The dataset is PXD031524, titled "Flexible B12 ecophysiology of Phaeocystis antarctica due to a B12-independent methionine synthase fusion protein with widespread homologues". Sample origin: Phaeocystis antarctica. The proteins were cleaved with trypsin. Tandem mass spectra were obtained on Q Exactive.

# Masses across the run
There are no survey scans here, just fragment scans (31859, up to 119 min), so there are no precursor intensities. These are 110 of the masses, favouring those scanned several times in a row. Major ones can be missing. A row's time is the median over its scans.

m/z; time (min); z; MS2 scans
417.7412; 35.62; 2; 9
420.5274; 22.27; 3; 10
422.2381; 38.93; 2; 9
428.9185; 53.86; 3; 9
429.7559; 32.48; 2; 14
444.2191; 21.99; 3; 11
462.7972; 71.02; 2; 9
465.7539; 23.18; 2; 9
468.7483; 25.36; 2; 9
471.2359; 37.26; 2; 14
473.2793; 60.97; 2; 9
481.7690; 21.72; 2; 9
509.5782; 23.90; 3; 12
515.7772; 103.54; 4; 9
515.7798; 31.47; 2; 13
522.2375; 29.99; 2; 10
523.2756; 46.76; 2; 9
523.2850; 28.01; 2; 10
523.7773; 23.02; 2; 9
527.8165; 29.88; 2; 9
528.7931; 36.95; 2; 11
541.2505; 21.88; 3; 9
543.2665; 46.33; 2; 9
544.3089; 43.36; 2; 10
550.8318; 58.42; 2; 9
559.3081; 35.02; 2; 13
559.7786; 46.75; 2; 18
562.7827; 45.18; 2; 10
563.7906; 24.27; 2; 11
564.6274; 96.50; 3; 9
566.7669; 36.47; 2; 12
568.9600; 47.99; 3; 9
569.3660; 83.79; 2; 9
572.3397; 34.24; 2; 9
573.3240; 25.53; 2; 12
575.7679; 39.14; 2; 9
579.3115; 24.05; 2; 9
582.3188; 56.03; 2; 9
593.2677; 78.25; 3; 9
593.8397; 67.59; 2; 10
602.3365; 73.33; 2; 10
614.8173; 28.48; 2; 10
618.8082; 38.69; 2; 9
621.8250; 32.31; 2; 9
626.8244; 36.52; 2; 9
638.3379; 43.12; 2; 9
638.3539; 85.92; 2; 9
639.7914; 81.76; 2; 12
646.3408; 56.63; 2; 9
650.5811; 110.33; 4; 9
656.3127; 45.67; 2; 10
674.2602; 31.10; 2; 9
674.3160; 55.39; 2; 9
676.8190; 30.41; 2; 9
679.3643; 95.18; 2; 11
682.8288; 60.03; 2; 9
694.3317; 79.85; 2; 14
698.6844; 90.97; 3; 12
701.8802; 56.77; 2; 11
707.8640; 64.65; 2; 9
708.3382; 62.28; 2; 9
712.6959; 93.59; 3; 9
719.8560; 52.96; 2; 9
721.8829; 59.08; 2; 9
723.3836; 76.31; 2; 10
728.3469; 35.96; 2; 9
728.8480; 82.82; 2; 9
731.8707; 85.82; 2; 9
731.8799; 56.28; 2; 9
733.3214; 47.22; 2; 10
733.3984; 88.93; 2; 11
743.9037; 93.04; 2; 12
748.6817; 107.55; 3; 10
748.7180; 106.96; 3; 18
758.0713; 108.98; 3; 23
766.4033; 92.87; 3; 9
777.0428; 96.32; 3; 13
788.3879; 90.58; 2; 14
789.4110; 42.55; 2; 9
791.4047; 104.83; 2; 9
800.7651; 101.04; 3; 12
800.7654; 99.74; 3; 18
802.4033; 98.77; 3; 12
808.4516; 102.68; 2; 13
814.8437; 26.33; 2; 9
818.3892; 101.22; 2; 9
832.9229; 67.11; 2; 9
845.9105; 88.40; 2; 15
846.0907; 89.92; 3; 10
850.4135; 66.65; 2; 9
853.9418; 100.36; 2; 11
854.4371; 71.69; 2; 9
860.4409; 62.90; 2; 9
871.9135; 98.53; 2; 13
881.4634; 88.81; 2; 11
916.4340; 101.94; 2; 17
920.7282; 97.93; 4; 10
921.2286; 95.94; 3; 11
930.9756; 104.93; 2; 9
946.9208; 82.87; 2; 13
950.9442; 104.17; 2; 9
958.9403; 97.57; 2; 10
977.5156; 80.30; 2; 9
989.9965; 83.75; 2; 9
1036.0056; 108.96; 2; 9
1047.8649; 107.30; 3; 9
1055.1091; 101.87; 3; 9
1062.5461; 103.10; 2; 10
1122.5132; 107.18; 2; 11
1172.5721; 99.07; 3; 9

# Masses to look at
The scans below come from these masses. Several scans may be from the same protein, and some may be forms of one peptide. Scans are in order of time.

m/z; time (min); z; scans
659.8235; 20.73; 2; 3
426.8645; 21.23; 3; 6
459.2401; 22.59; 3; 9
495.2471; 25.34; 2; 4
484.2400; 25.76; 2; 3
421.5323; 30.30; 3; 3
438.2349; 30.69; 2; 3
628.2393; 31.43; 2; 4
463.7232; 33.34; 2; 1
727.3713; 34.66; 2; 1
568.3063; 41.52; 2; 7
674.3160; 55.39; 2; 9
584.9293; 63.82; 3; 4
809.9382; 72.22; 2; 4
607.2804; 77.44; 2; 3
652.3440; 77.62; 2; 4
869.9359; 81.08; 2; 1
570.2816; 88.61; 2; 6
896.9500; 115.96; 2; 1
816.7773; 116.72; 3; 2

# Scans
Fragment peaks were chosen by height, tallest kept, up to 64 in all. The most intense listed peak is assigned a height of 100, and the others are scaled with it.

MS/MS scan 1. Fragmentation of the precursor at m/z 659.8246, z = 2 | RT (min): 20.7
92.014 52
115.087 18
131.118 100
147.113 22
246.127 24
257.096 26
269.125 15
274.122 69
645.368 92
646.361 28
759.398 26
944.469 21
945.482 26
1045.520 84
Proposed sequence: LC(+57.02)TGQNPQSSVK
Confidence: fairly high
Fragment matches: 645.368 (y6) | 1045.520 (y10) | 274.122 (b2) | 759.398 (y7) | 246.127 (a2) | 147.113 (y1) | 944.469 (y9)

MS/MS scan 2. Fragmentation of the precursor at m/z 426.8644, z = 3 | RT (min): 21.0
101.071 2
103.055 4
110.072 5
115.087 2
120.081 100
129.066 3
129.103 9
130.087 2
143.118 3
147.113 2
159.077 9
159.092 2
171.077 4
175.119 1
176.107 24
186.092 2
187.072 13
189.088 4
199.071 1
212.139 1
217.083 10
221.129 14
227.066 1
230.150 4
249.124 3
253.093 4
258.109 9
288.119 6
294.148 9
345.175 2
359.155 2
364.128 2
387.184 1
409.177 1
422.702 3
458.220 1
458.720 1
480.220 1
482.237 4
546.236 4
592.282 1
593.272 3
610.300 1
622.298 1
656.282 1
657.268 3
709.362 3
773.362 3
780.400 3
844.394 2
Proposed sequence: FTDAAVQHDM(+15.99)K
Confidence: high
Fragment matches: 120.081 (immonium F) | 221.129 (a2) | 187.072 (int. DA) | 217.083 (int. TD) | 129.103 (y1-H2O) | 159.077 (int. DA-CO) | 294.148 (y2) | 258.109 (int. DAA) | 288.119 (int. TDA) | 110.072 (immonium H) | 230.150 (y2-CH4SO) | 482.237 (y4-CH4SO) | 546.236 (y4) | 253.093 (int. HD) | 189.088 (int. TD-CO) | 657.268 (y5-NH3) | 249.124 (b2) | 709.362 (y6-CH4SO) | 773.362 (y6) | 422.702 (y7 2+) | 780.400 (y7-CH4SO) | 101.071 (immonium Q) | 130.087 (y1-NH3) | 147.113 (y1) | 359.155 (int. TDAA) | 345.175 (y3-CH4SO) | 844.394 (y7) | 387.184 (y6 2+) | 480.220 (int. VQHD) | 656.282 (y5-H2O) | 458.720 (y8 2+ isotope) | 409.177 (y3) | 458.220 (y8 2+) | 199.071 (int. TD-H2O)

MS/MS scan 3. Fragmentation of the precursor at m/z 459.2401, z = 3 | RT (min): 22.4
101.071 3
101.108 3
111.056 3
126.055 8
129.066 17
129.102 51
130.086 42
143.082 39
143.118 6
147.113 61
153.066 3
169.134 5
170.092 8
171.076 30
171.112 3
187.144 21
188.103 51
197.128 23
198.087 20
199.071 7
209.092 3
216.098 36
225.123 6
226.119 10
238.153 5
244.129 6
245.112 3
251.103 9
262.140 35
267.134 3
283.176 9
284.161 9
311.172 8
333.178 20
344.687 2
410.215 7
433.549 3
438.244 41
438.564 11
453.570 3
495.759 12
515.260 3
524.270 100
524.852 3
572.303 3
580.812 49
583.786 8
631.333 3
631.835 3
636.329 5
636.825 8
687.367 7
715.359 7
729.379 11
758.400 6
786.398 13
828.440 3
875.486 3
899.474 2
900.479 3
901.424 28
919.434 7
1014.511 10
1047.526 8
Proposed sequence: NTLGDSEK(+42.05)GVADK
Confidence: fairly high
Fragment matches: 524.270 (y10 2+) | 147.113 (y1) | 129.102 (y1-H2O) | 188.103 (a2) | 580.812 (y11 2+) | 130.086 (y1-NH3) | 438.244 (y8 2+) | 216.098 (b2) | 262.140 (y2) | 198.087 (b2-H2O) | 333.178 (y3) | 495.759 (y9 2+) | 311.172 (b3-H2O) | 1047.526 (y10) | 199.071 (b2-NH3) | 143.118 (int. LG-CO) | 244.129 (y2-H2O) | 171.112 (int. LG) | 631.835 (y12 2+ isotope) | 572.303 (y11-NH3 2+) | 101.108 (immonium K) | 245.112 (y2-NH3) | 631.333 (y12 2+) | 515.260 (y10-H2O 2+) | 875.486 (y8)

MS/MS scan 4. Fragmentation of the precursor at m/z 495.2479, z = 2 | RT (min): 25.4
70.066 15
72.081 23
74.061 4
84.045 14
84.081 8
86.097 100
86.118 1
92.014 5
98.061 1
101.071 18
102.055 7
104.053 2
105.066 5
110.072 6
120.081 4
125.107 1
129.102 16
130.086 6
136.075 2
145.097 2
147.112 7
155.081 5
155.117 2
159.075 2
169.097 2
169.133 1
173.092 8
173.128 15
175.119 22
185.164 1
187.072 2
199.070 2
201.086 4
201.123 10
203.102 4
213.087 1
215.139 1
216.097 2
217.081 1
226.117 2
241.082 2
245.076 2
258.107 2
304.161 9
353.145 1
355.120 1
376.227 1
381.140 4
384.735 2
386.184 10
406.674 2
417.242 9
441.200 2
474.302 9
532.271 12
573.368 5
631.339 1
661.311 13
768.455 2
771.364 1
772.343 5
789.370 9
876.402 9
Proposed sequence: LSQEDIER
Confidence: high
Fragment matches: 86.097 (immonium L/I) | 175.119 (y1) | 101.071 (immonium Q) | 173.128 (a2) | 84.045 (immonium E-H2O) | 661.311 (y5) | 532.271 (y4) | 386.184 (y6-H2O 2+) | 201.123 (b2) | 876.402 (y7) | 789.370 (y6) | 417.242 (y3) | 304.161 (y2) | 102.055 (immonium E) | 772.343 (y6-NH3) | 245.076 (int. ED) | 216.097 (int. SQ) | 258.107 (int. QE) | 441.200 (b4-NH3) | 771.364 (y6-H2O) | 217.081 (int. ED-CO)

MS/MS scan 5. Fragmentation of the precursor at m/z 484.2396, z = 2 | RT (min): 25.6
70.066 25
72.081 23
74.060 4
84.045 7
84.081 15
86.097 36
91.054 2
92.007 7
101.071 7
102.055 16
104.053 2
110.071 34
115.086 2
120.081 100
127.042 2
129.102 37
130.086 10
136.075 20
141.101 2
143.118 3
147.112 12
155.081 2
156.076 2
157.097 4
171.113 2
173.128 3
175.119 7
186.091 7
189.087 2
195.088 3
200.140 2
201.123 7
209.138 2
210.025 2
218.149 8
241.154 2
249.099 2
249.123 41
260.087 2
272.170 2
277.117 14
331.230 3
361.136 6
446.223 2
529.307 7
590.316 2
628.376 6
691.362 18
Proposed sequence: FETSGDIAK
Confidence: high
Fragment matches: 120.081 (immonium F) | 249.123 (a2) | 129.102 (y1-H2O) | 86.097 (immonium L/I) | 691.362 (y7) | 102.055 (immonium E) | 84.081 (immonium K-NH3) | 277.117 (b2) | 147.112 (y1) | 130.086 (y1-NH3) | 218.149 (y2) | 201.123 (y2-NH3) | 84.045 (immonium E-H2O) | 361.136 (int. TSGD) | 74.060 (immonium T) | 331.230 (y3) | 590.316 (y6) | 189.087 (int. TS) | 200.140 (y2-H2O) | 260.087 (int. SGD)

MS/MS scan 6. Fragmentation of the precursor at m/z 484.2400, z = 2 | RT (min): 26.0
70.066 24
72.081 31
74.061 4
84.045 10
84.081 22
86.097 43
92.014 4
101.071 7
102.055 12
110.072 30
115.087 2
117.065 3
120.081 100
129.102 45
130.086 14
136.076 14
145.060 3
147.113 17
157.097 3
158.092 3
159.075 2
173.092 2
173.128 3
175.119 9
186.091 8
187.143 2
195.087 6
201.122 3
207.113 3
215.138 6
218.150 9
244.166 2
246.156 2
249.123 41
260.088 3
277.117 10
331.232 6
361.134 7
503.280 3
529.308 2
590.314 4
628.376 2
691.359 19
Same precursor as scan 5 and at about the same time. Recurring here: scan 5's b2, y1, y2, y3, y6 and y7.
Proposed sequence: FETSGDIAK
Confidence: high
Fragment matches: 120.081 (immonium F) | 129.102 (y1-H2O) | 86.097 (immonium L/I) | 249.123 (a2) | 84.081 (immonium K-NH3) | 691.359 (y7) | 147.113 (y1) | 130.086 (y1-NH3) | 102.055 (immonium E) | 277.117 (b2) | 84.045 (immonium E-H2O) | 218.150 (y2) | 361.134 (int. TSGD) | 331.232 (y3) | 74.061 (immonium T) | 590.314 (y6) | 145.060 (int. SG) | 260.088 (int. SGD) | 117.065 (int. SG-CO) | 503.280 (y5) | 201.122 (y2-NH3)

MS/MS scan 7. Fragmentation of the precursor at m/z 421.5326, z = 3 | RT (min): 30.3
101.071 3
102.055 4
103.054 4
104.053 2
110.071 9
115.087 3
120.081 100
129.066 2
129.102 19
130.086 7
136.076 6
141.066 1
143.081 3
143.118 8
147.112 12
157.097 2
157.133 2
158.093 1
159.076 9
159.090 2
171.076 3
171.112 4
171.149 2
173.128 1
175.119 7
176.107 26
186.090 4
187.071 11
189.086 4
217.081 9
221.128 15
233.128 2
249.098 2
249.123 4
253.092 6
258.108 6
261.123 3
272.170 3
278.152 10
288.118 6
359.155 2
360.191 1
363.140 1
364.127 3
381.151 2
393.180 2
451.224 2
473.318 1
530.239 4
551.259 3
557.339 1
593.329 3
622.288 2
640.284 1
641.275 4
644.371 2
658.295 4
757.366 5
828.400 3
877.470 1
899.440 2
Against scan 2, this peptide measures about 16.00 Da lighter. Recurring here: scan 2's b2 and y1. Moved by the same mass: scan 2's y2 to 278.152, y3 to 393.180, y4 to 530.239, y6 to 757.366, y7 to 828.400.
Proposed sequence: FTDAAVQHDMK
Confidence: high
Fragment matches: 120.081 (immonium F) | 129.102 (y1-H2O) | 221.128 (a2) | 147.112 (y1) | 187.071 (int. DA) | 278.152 (y2) | 110.071 (immonium H) | 217.081 (int. TD) | 159.076 (int. DA-CO) | 143.118 (int. AV-CO) | 130.086 (y1-NH3) | 253.092 (int. HD) | 288.118 (int. TDA) | 258.108 (int. DAA) | 757.366 (y6) | 249.123 (b2) | 530.239 (y4) | 171.112 (int. AV) | 189.086 (int. TD-CO) | 641.275 (y5-NH3) | 658.295 (y5) | 101.071 (immonium Q) | 261.123 (y2-NH3) | 828.400 (y7) | 143.081 (int. AA) | 115.087 (int. AA-CO) | 381.151 (int. QHD) | 359.155 (int. TDAA) | 104.053 (immonium M) | 393.180 (y3) | 899.440 (y8) | 640.284 (y5-H2O)

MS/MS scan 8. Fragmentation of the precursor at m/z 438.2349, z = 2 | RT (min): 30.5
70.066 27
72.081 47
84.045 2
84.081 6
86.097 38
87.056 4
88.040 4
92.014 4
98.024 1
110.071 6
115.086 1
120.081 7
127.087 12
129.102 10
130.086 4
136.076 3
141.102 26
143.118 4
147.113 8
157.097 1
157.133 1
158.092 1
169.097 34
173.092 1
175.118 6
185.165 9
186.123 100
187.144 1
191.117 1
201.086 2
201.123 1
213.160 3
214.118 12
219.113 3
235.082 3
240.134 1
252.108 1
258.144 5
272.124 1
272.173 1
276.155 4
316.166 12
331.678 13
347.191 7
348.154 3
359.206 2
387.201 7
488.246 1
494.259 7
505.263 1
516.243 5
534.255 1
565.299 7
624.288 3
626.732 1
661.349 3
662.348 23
Proposed sequence: NVPAFAEK
Confidence: high
Fragment matches: 186.123 (a2) | 72.081 (immonium V) | 169.097 (int. PA) | 70.066 (immonium P) | 141.102 (int. PA-CO) | 662.348 (y6) | 331.678 (y6 2+) | 316.166 (int. PAF) | 214.118 (b2) | 129.102 (y1-H2O) | 147.113 (y1) | 387.201 (int. PAFA) | 347.191 (y3) | 494.259 (y4) | 565.299 (y5) | 120.081 (immonium F) | 84.081 (immonium K-NH3) | 516.243 (int. PAFAE) | 258.144 (y2-H2O) | 130.086 (y1-NH3) | 87.056 (a1) | 276.155 (y2) | 219.113 (int. AF) | 348.154 (int. FAE) | 84.045 (immonium E-H2O) | 201.086 (int. AE) | 173.092 (int. AE-CO) | 191.117 (int. AF-CO)

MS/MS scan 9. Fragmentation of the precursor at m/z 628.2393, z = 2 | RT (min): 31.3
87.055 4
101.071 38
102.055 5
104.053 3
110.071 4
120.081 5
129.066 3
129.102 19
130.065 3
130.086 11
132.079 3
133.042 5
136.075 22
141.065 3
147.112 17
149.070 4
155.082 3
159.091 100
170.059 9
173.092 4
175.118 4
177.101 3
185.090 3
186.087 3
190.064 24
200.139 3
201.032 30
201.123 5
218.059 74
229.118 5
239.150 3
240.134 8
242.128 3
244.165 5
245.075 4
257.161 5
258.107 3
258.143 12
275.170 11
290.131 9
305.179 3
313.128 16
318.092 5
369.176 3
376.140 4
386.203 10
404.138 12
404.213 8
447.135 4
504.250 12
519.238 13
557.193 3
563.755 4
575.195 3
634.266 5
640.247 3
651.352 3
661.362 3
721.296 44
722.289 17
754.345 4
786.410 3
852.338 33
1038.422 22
Proposed sequence: GC(+57.02)WMSDDEQK
Confidence: high
Fragment matches: 159.091 (immonium W) | 218.059 (b2) | 721.296 (y6) | 101.071 (immonium Q) | 852.338 (y7) | 190.064 (a2) | 1038.422 (y8) | 129.102 (y1-H2O) | 147.112 (y1) | 519.238 (y4) | 258.143 (y2-NH3) | 404.138 (b3) | 130.086 (y1-NH3) | 275.170 (y2) | 386.203 (y3-H2O) | 404.213 (y3) | 257.161 (y2-H2O) | 102.055 (immonium E) | 634.266 (y5) | 133.042 (immonium C(cam)) | 318.092 (int. SDD) | 447.135 (int. SDDE) | 245.075 (int. DE) | 376.140 (a3) | 104.053 (immonium M) | 258.107 (int. EQ)

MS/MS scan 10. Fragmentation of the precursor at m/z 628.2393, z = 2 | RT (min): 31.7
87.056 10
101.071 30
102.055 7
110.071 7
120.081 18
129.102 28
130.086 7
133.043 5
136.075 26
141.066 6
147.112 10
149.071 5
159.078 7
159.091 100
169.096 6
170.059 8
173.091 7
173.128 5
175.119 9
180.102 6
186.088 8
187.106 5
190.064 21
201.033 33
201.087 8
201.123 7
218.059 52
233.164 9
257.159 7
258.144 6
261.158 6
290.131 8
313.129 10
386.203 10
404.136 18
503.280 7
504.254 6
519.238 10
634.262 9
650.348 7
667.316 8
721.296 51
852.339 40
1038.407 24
Same precursor as scan 9 and at about the same time. The peaks in common include scan 9's b2, b3, y1, y4, y5, y6, y7 and y8.
Proposed sequence: GC(+57.02)WMSDDEQK
Confidence: high
Fragment matches: 159.091 (immonium W) | 218.059 (b2) | 721.296 (y6) | 852.339 (y7) | 101.071 (immonium Q) | 129.102 (y1-H2O) | 1038.407 (y8) | 190.064 (a2) | 404.136 (b3) | 519.238 (y4) | 147.112 (y1) | 386.203 (y3-H2O) | 634.262 (y5) | 257.159 (y2-H2O) | 102.055 (immonium E) | 130.086 (y1-NH3) | 258.144 (y2-NH3) | 133.043 (immonium C(cam))

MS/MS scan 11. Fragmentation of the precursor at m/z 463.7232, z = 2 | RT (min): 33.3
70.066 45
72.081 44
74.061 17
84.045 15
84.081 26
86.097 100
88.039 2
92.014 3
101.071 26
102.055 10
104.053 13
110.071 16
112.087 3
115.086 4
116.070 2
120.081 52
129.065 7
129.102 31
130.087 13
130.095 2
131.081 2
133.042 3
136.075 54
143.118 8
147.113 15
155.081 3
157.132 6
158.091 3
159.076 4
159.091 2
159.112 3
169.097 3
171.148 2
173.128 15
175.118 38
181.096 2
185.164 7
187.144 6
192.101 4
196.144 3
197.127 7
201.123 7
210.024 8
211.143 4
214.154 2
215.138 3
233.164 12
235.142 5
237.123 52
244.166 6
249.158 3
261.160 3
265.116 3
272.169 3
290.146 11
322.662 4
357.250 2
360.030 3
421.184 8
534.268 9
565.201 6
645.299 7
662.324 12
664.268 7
Proposed sequence: no reliable match

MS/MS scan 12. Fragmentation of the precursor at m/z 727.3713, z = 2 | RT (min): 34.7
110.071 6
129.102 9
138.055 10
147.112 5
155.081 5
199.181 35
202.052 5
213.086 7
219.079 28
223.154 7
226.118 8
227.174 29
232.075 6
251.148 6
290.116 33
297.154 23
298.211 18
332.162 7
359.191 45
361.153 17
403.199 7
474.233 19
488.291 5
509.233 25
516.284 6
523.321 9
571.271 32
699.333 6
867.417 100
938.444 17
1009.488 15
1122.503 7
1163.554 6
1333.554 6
Proposed sequence: LLAM(+15.99)AAPAGAPDPDK
Confidence: high
Fragment matches: 867.417 (y9) | 359.191 (y3) | 199.181 (a2) | 290.116 (int. AM(+15.99)A) | 571.271 (y5) | 227.174 (b2) | 219.079 (int. AM(+15.99)) | 509.233 (int. PAGAPD) | 297.154 (int. APAG) | 298.211 (b3) | 361.153 (int. AM(+15.99)AA) | 938.444 (y10) | 1009.488 (y11) | 129.102 (y1-H2O) | 523.321 (b6-CH4SO) | 226.118 (int. PAG) | 332.162 (int. LAM(+15.99)) | 403.199 (int. LAM(+15.99)A) | 213.086 (int. PD) | 699.333 (y7) | 516.284 (b5) | 147.112 (y1) | 488.291 (a5)

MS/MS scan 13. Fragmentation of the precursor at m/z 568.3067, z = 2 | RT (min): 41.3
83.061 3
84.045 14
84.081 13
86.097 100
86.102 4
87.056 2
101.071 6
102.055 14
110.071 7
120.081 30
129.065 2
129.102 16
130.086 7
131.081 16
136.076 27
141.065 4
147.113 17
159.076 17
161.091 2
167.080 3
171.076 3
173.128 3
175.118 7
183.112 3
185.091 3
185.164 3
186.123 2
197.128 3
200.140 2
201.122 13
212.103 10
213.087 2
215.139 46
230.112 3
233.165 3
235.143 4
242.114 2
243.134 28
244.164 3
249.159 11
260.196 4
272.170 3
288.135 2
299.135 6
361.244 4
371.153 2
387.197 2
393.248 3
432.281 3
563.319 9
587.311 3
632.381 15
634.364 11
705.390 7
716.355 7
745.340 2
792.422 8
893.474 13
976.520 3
Proposed sequence: LETSAAMATIK
Confidence: high
Fragment matches: 86.097 (immonium L/I) | 215.139 (a2) | 243.134 (b2) | 159.076 (int. SA) | 147.113 (y1) | 131.081 (int. SA-CO) | 129.102 (y1-H2O) | 84.045 (immonium E-H2O) | 102.055 (immonium E) | 893.474 (y9) | 84.081 (immonium K-NH3) | 634.364 (y6) | 212.103 (int. SAA-H2O) | 563.319 (y5) | 792.422 (y8) | 130.086 (y1-NH3) | 705.390 (y7) | 141.065 (int. SA-H2O) | 361.244 (y3) | 260.196 (y2) | 230.112 (int. SAA) | 432.281 (y4)

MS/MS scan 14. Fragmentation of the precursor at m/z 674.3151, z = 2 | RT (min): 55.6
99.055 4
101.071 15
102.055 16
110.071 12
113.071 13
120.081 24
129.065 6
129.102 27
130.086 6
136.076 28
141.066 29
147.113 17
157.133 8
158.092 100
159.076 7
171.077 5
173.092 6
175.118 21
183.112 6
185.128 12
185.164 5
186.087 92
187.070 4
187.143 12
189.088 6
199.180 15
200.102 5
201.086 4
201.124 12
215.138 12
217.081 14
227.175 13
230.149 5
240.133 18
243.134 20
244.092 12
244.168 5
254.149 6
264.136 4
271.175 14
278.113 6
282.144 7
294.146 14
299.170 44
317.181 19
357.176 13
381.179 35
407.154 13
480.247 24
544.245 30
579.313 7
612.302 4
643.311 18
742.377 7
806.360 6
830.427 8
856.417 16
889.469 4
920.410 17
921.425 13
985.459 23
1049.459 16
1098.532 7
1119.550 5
Proposed sequence: NALENYVYSM(+15.99)K
Confidence: high
Fragment matches: 158.092 (a2) | 186.087 (b2) | 299.170 (b3) | 381.179 (y3) | 544.245 (y4) | 136.076 (immonium Y) | 129.102 (y1-H2O) | 480.247 (y4-CH4SO) | 985.459 (y8-CH4SO) | 243.134 (int. LE) | 317.181 (y3-CH4SO) | 643.311 (y5) | 147.113 (y1) | 920.410 (y7) | 856.417 (y7-CH4SO) | 1049.459 (y8) | 102.055 (immonium E) | 294.146 (y2) | 271.175 (a3) | 407.154 (int. ENY) | 357.176 (int. LEN) | 215.138 (int. LE-CO) | 185.128 (int. AL) | 244.092 (int. EN) | 157.133 (int. AL-CO) | 742.377 (y6-CH4SO) | 282.144 (b3-NH3) | 579.313 (y5-CH4SO) | 278.113 (int. NY) | 130.086 (y1-NH3) | 230.149 (y2-CH4SO)

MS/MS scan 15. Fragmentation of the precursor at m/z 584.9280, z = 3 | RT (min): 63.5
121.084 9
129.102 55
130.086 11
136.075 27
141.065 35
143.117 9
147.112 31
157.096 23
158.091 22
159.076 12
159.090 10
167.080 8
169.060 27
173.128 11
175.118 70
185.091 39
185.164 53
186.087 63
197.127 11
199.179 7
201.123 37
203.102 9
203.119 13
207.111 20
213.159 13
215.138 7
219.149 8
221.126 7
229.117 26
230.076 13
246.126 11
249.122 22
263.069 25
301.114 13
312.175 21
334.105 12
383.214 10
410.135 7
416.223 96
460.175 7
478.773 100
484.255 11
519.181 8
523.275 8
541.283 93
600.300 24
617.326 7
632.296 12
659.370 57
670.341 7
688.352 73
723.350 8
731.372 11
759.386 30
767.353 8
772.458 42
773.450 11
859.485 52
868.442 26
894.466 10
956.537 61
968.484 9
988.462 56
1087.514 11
Proposed sequence: ANADM(+15.99)FVNDAFGTAHR
Confidence: high
Fragment matches: 541.283 (y5) | 688.352 (y6) | 175.118 (y1) | 186.087 (b2) | 988.462 (y9) | 759.386 (y7) | 169.060 (b2-NH3) | 158.091 (a2) | 312.175 (y2) | 301.114 (int. NAD) | 334.105 (int. ADM(+15.99)) | 1087.514 (y10) | 484.255 (y4) | 383.214 (y3) | 519.181 (b5) | 523.275 (y5-H2O) | 670.341 (y6-H2O) | 410.135 (int. DM(+15.99)F)

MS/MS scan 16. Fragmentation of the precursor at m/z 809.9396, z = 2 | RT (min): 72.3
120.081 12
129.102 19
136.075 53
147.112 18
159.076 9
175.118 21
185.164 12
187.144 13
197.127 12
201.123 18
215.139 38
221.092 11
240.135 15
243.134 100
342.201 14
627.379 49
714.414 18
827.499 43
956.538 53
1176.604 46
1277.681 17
Proposed sequence: LEVTGYELSPAAAGLK
Confidence: high
Fragment matches: 243.134 (b2) | 136.075 (immonium Y) | 956.538 (y10) | 627.379 (y7) | 827.499 (y9) | 215.139 (a2) | 129.102 (y1-H2O) | 714.414 (y8) | 147.112 (y1) | 201.123 (int. VT) | 1277.681 (y13) | 240.135 (int. PAA) | 342.201 (b3) | 221.092 (int. GY) | 159.076 (int. TG)

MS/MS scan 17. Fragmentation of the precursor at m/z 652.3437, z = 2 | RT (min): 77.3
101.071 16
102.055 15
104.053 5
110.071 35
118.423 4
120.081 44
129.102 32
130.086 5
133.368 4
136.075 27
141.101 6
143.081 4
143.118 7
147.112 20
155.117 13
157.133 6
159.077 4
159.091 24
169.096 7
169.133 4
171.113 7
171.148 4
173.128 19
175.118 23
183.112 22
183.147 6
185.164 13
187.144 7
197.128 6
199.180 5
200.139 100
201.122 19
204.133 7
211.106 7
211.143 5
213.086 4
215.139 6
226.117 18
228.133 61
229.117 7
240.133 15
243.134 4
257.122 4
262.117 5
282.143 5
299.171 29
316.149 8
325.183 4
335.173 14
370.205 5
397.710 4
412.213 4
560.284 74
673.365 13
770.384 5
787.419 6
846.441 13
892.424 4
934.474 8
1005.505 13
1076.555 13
Proposed sequence: NLAAFNLPGAMGK
Confidence: high
Fragment matches: 200.139 (a2) | 560.284 (y6) | 228.133 (b2) | 120.081 (immonium F) | 129.102 (y1-H2O) | 299.171 (b3) | 147.112 (y1) | 226.117 (int. PGA) | 335.173 (y3) | 673.365 (y7) | 1076.555 (y11) | 1005.505 (y10) | 934.474 (y9) | 204.133 (y2) | 211.106 (b2-NH3) | 183.147 (int. LP-CO) | 787.419 (y8) | 104.053 (immonium M) | 130.086 (y1-NH3) | 211.143 (int. LP) | 262.117 (int. FN) | 770.384 (y8-NH3) | 370.205 (b4) | 282.143 (b3-NH3) | 325.183 (int. NLP) | 143.081 (int. AA)

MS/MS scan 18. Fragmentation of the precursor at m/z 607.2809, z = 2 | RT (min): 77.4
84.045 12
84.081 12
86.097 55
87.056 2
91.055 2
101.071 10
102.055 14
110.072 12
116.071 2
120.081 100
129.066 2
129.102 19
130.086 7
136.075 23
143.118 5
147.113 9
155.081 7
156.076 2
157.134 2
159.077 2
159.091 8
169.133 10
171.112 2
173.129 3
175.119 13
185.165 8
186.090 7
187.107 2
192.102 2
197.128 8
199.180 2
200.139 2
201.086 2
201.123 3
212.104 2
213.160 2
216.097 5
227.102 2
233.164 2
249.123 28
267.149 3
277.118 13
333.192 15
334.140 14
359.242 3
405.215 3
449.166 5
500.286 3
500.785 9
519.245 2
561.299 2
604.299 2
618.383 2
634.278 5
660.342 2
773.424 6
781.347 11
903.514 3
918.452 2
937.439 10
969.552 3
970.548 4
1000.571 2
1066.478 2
Proposed sequence: FEGVFGEDWK
Confidence: high
Fragment matches: 120.081 (immonium F) | 249.123 (a2) | 129.102 (y1-H2O) | 333.192 (y2) | 102.055 (immonium E) | 334.140 (b3) | 277.118 (b2) | 84.081 (immonium K-NH3) | 84.045 (immonium E-H2O) | 781.347 (y6) | 937.439 (y8) | 147.113 (y1) | 159.091 (immonium W) | 130.086 (y1-NH3) | 449.166 (int. FGED) | 634.278 (y5) | 1066.478 (y9)

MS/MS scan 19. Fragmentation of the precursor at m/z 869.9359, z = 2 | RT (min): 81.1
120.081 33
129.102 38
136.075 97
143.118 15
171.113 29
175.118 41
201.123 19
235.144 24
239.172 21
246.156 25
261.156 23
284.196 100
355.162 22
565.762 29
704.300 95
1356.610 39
Proposed sequence: GILVPEPLTDPEDMGR
Confidence: fairly high
Fragment matches: 284.196 (b3) | 704.300 (y6) | 175.118 (y1) | 1356.610 (y12) | 171.113 (b2) | 565.762 (y10 2+) | 143.118 (a2)

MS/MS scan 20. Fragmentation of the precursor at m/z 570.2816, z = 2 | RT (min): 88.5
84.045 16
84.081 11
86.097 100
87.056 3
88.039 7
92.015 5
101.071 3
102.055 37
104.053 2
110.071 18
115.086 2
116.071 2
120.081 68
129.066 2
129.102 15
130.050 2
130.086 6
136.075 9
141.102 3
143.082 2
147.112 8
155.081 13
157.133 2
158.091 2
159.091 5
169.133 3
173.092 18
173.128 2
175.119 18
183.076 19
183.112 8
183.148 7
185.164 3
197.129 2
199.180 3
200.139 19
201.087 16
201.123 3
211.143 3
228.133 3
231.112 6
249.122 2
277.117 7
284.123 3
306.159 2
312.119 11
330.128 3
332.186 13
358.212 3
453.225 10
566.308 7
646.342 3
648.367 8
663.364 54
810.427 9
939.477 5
Proposed sequence: EAEFPLFMR
Confidence: high
Fragment matches: 86.097 (immonium L/I) | 120.081 (immonium F) | 663.364 (y5) | 102.055 (a1) | 183.076 (b2-H2O) | 175.119 (y1) | 173.092 (a2) | 84.045 (immonium E-H2O) | 201.087 (b2) | 332.186 (y5 2+) | 312.119 (b3-H2O) | 453.225 (y3) | 810.427 (y6) | 183.148 (int. PL-CO) | 277.117 (int. EF) | 566.308 (y4) | 939.477 (y7) | 211.143 (int. PL) | 330.128 (b3) | 646.342 (y5-NH3) | 358.212 (int. FPL) | 249.122 (int. EF-CO) | 104.053 (immonium M) | 306.159 (y2) | 158.091 (y1-NH3)

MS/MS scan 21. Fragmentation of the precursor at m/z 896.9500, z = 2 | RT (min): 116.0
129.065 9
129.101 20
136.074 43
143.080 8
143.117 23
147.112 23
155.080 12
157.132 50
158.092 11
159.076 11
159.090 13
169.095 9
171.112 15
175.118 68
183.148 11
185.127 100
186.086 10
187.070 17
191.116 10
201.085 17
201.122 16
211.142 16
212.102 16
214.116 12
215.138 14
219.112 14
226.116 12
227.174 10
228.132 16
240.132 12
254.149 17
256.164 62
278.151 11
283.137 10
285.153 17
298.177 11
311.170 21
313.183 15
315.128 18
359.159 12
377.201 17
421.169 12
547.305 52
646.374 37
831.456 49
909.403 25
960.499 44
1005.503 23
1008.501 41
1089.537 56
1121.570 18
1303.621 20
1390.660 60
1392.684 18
Proposed sequence: IAAFSDVEEGQVGLTEK
Confidence: high
Fragment matches: 185.127 (b2) | 256.164 (b3) | 1390.660 (y13) | 1089.537 (y10) | 547.305 (y5) | 157.132 (a2) | 831.456 (y8) | 960.499 (y9) | 646.374 (y6) | 143.117 (int. GL-CO) | 147.112 (y1) | 129.101 (y1-H2O) | 315.128 (int. EGQ) | 377.201 (y3) | 187.070 (int. EG) | 285.153 (int. GQV) | 228.132 (int. QV) | 171.112 (int. GL) | 215.138 (int. LT) | 219.112 (int. AF) | 421.169 (int. AFSD) | 158.092 (int. GQ-CO) | 159.076 (int. EG-CO) | 186.086 (int. GQ) | 191.116 (int. AF-CO) | 143.080 (int. AA)

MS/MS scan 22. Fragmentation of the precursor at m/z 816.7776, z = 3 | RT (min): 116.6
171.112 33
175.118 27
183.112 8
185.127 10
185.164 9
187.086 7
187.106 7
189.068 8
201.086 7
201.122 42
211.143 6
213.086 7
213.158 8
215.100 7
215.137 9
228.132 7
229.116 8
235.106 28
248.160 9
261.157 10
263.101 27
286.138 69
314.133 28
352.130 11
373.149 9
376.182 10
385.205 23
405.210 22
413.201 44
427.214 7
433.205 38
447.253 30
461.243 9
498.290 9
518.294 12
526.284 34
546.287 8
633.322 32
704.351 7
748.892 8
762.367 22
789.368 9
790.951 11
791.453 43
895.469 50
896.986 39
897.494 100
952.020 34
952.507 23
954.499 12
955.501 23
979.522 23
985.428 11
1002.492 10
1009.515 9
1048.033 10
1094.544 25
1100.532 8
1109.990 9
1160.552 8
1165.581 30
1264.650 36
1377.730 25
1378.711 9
Proposed sequence: GIDFILPTDVIVADKFAADAQTK
Confidence: fairly high
Fragment matches: 286.138 (b3) | 895.469 (y17 2+) | 413.201 (int. PTDV) | 433.205 (b4) | 1264.650 (y12) | 952.020 (y18 2+) | 526.284 (int. PTDVI) | 171.112 (b2) | 633.322 (y6) | 1165.581 (y11) | 447.253 (y4) | 314.133 (int. PTD) | 1094.544 (y10) | 1377.730 (y13) | 979.522 (y9) | 405.210 (a4) | 518.294 (a5) | 954.499 (b9-H2O) | 376.182 (int. IDF) | 248.160 (y2) | 546.287 (b5) | 704.351 (y7) | 427.214 (int. LPTD)

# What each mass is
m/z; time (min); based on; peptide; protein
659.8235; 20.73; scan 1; LC(+57.02)TGQNPQSSVK; DJ-1/PfpI domain-containing protein (A0A7S0NBL2)
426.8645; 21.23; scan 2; FTDAAVQHDM(+15.99)K; Uncharacterized protein (A0A7S0EII7)
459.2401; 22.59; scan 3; NTLGDSEK(+42.05)GVADK; Uncharacterized protein (A0A7S0EII7)
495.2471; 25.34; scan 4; LSQEDIER; Uncharacterized protein (A0A7S0EII7)
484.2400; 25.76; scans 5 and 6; FETSGDIAK; DJ-1/PfpI domain-containing protein (A0A7S0NBL2)
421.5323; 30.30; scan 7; FTDAAVQHDMK; Uncharacterized protein (A0A7S0EII7)
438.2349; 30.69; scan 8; NVPAFAEK; Phosphoglycerate kinase (A0A7S0F4H3)
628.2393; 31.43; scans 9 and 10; GC(+57.02)WMSDDEQK; Uncharacterized protein (A0A7S0E3T2)
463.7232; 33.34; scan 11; not assigned; -
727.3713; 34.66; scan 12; LLAM(+15.99)AAPAGAPDPDK; Uncharacterized protein (A0A7S0E3T2)
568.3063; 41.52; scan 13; LETSAAMATIK; DJ-1/PfpI domain-containing protein (A0A7S0NBL2)
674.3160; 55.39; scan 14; NALENYVYSM(+15.99)K; Uncharacterized protein (A0A7S0EII7)
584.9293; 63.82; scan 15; ANADM(+15.99)FVNDAFGTAHR; Phosphoglycerate kinase (A0A7S0F4H3)
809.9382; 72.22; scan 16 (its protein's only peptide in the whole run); LEVTGYELSPAAAGLK; DUF4399 domain-containing protein (A0A7S0HYU8) (rests on one peptide)
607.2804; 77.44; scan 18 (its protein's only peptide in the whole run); FEGVFGEDWK; Nucleoside-diphosphate kinase (A0A7S0EJZ2) (rests on one peptide)
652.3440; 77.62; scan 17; NLAAFNLPGAMGK; Uncharacterized protein (A0A7S0E3T2)
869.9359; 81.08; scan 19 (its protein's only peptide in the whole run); GILVPEPLTDPEDMGR; Uroporphyrinogen decarboxylase (A0A7S0HFN3) (rests on one peptide)
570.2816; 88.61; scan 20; EAEFPLFMR; Glycerol-3-phosphate dehydrogenase [NAD(+)] (A0A7S0EXZ6)
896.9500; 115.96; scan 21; IAAFSDVEEGQVGLTEK; DJ-1/PfpI domain-containing protein (A0A7S0NBL2)
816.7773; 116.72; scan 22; GIDFILPTDVIVADKFAADAQTK; Phosphoglycerate kinase (A0A7S0F4H3)

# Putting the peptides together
- Scans 1, 5, 6, 13 and 21: 4 peptides of DJ-1/PfpI domain-containing protein (PANT1444_LOCUS17454, A0A7S0NBL2). These scans cover residues 89-108, 172-188 and 220-231 of its 241 residues.
- Scans 2, 3, 4, 7 and 14: 4 peptides of Uncharacterized protein (PANT1444_LOCUS8548, A0A7S0EII7). These scans cover residues 119-129, 550-557 and 580-603 of its 678 residues.
- Scans 8, 15 and 22: 3 peptides of Phosphoglycerate kinase (PANT1444_LOCUS16923, A0A7S0F4H3). These scans cover residues 164-171, 174-189 and 296-318 of its 436 residues.
- Scans 9, 10, 12 and 17: 3 peptides of Uncharacterized protein (PANT1444_LOCUS3472, A0A7S0E3T2). These scans cover residues 55-69, 191-203 and 285-294 of its 331 residues.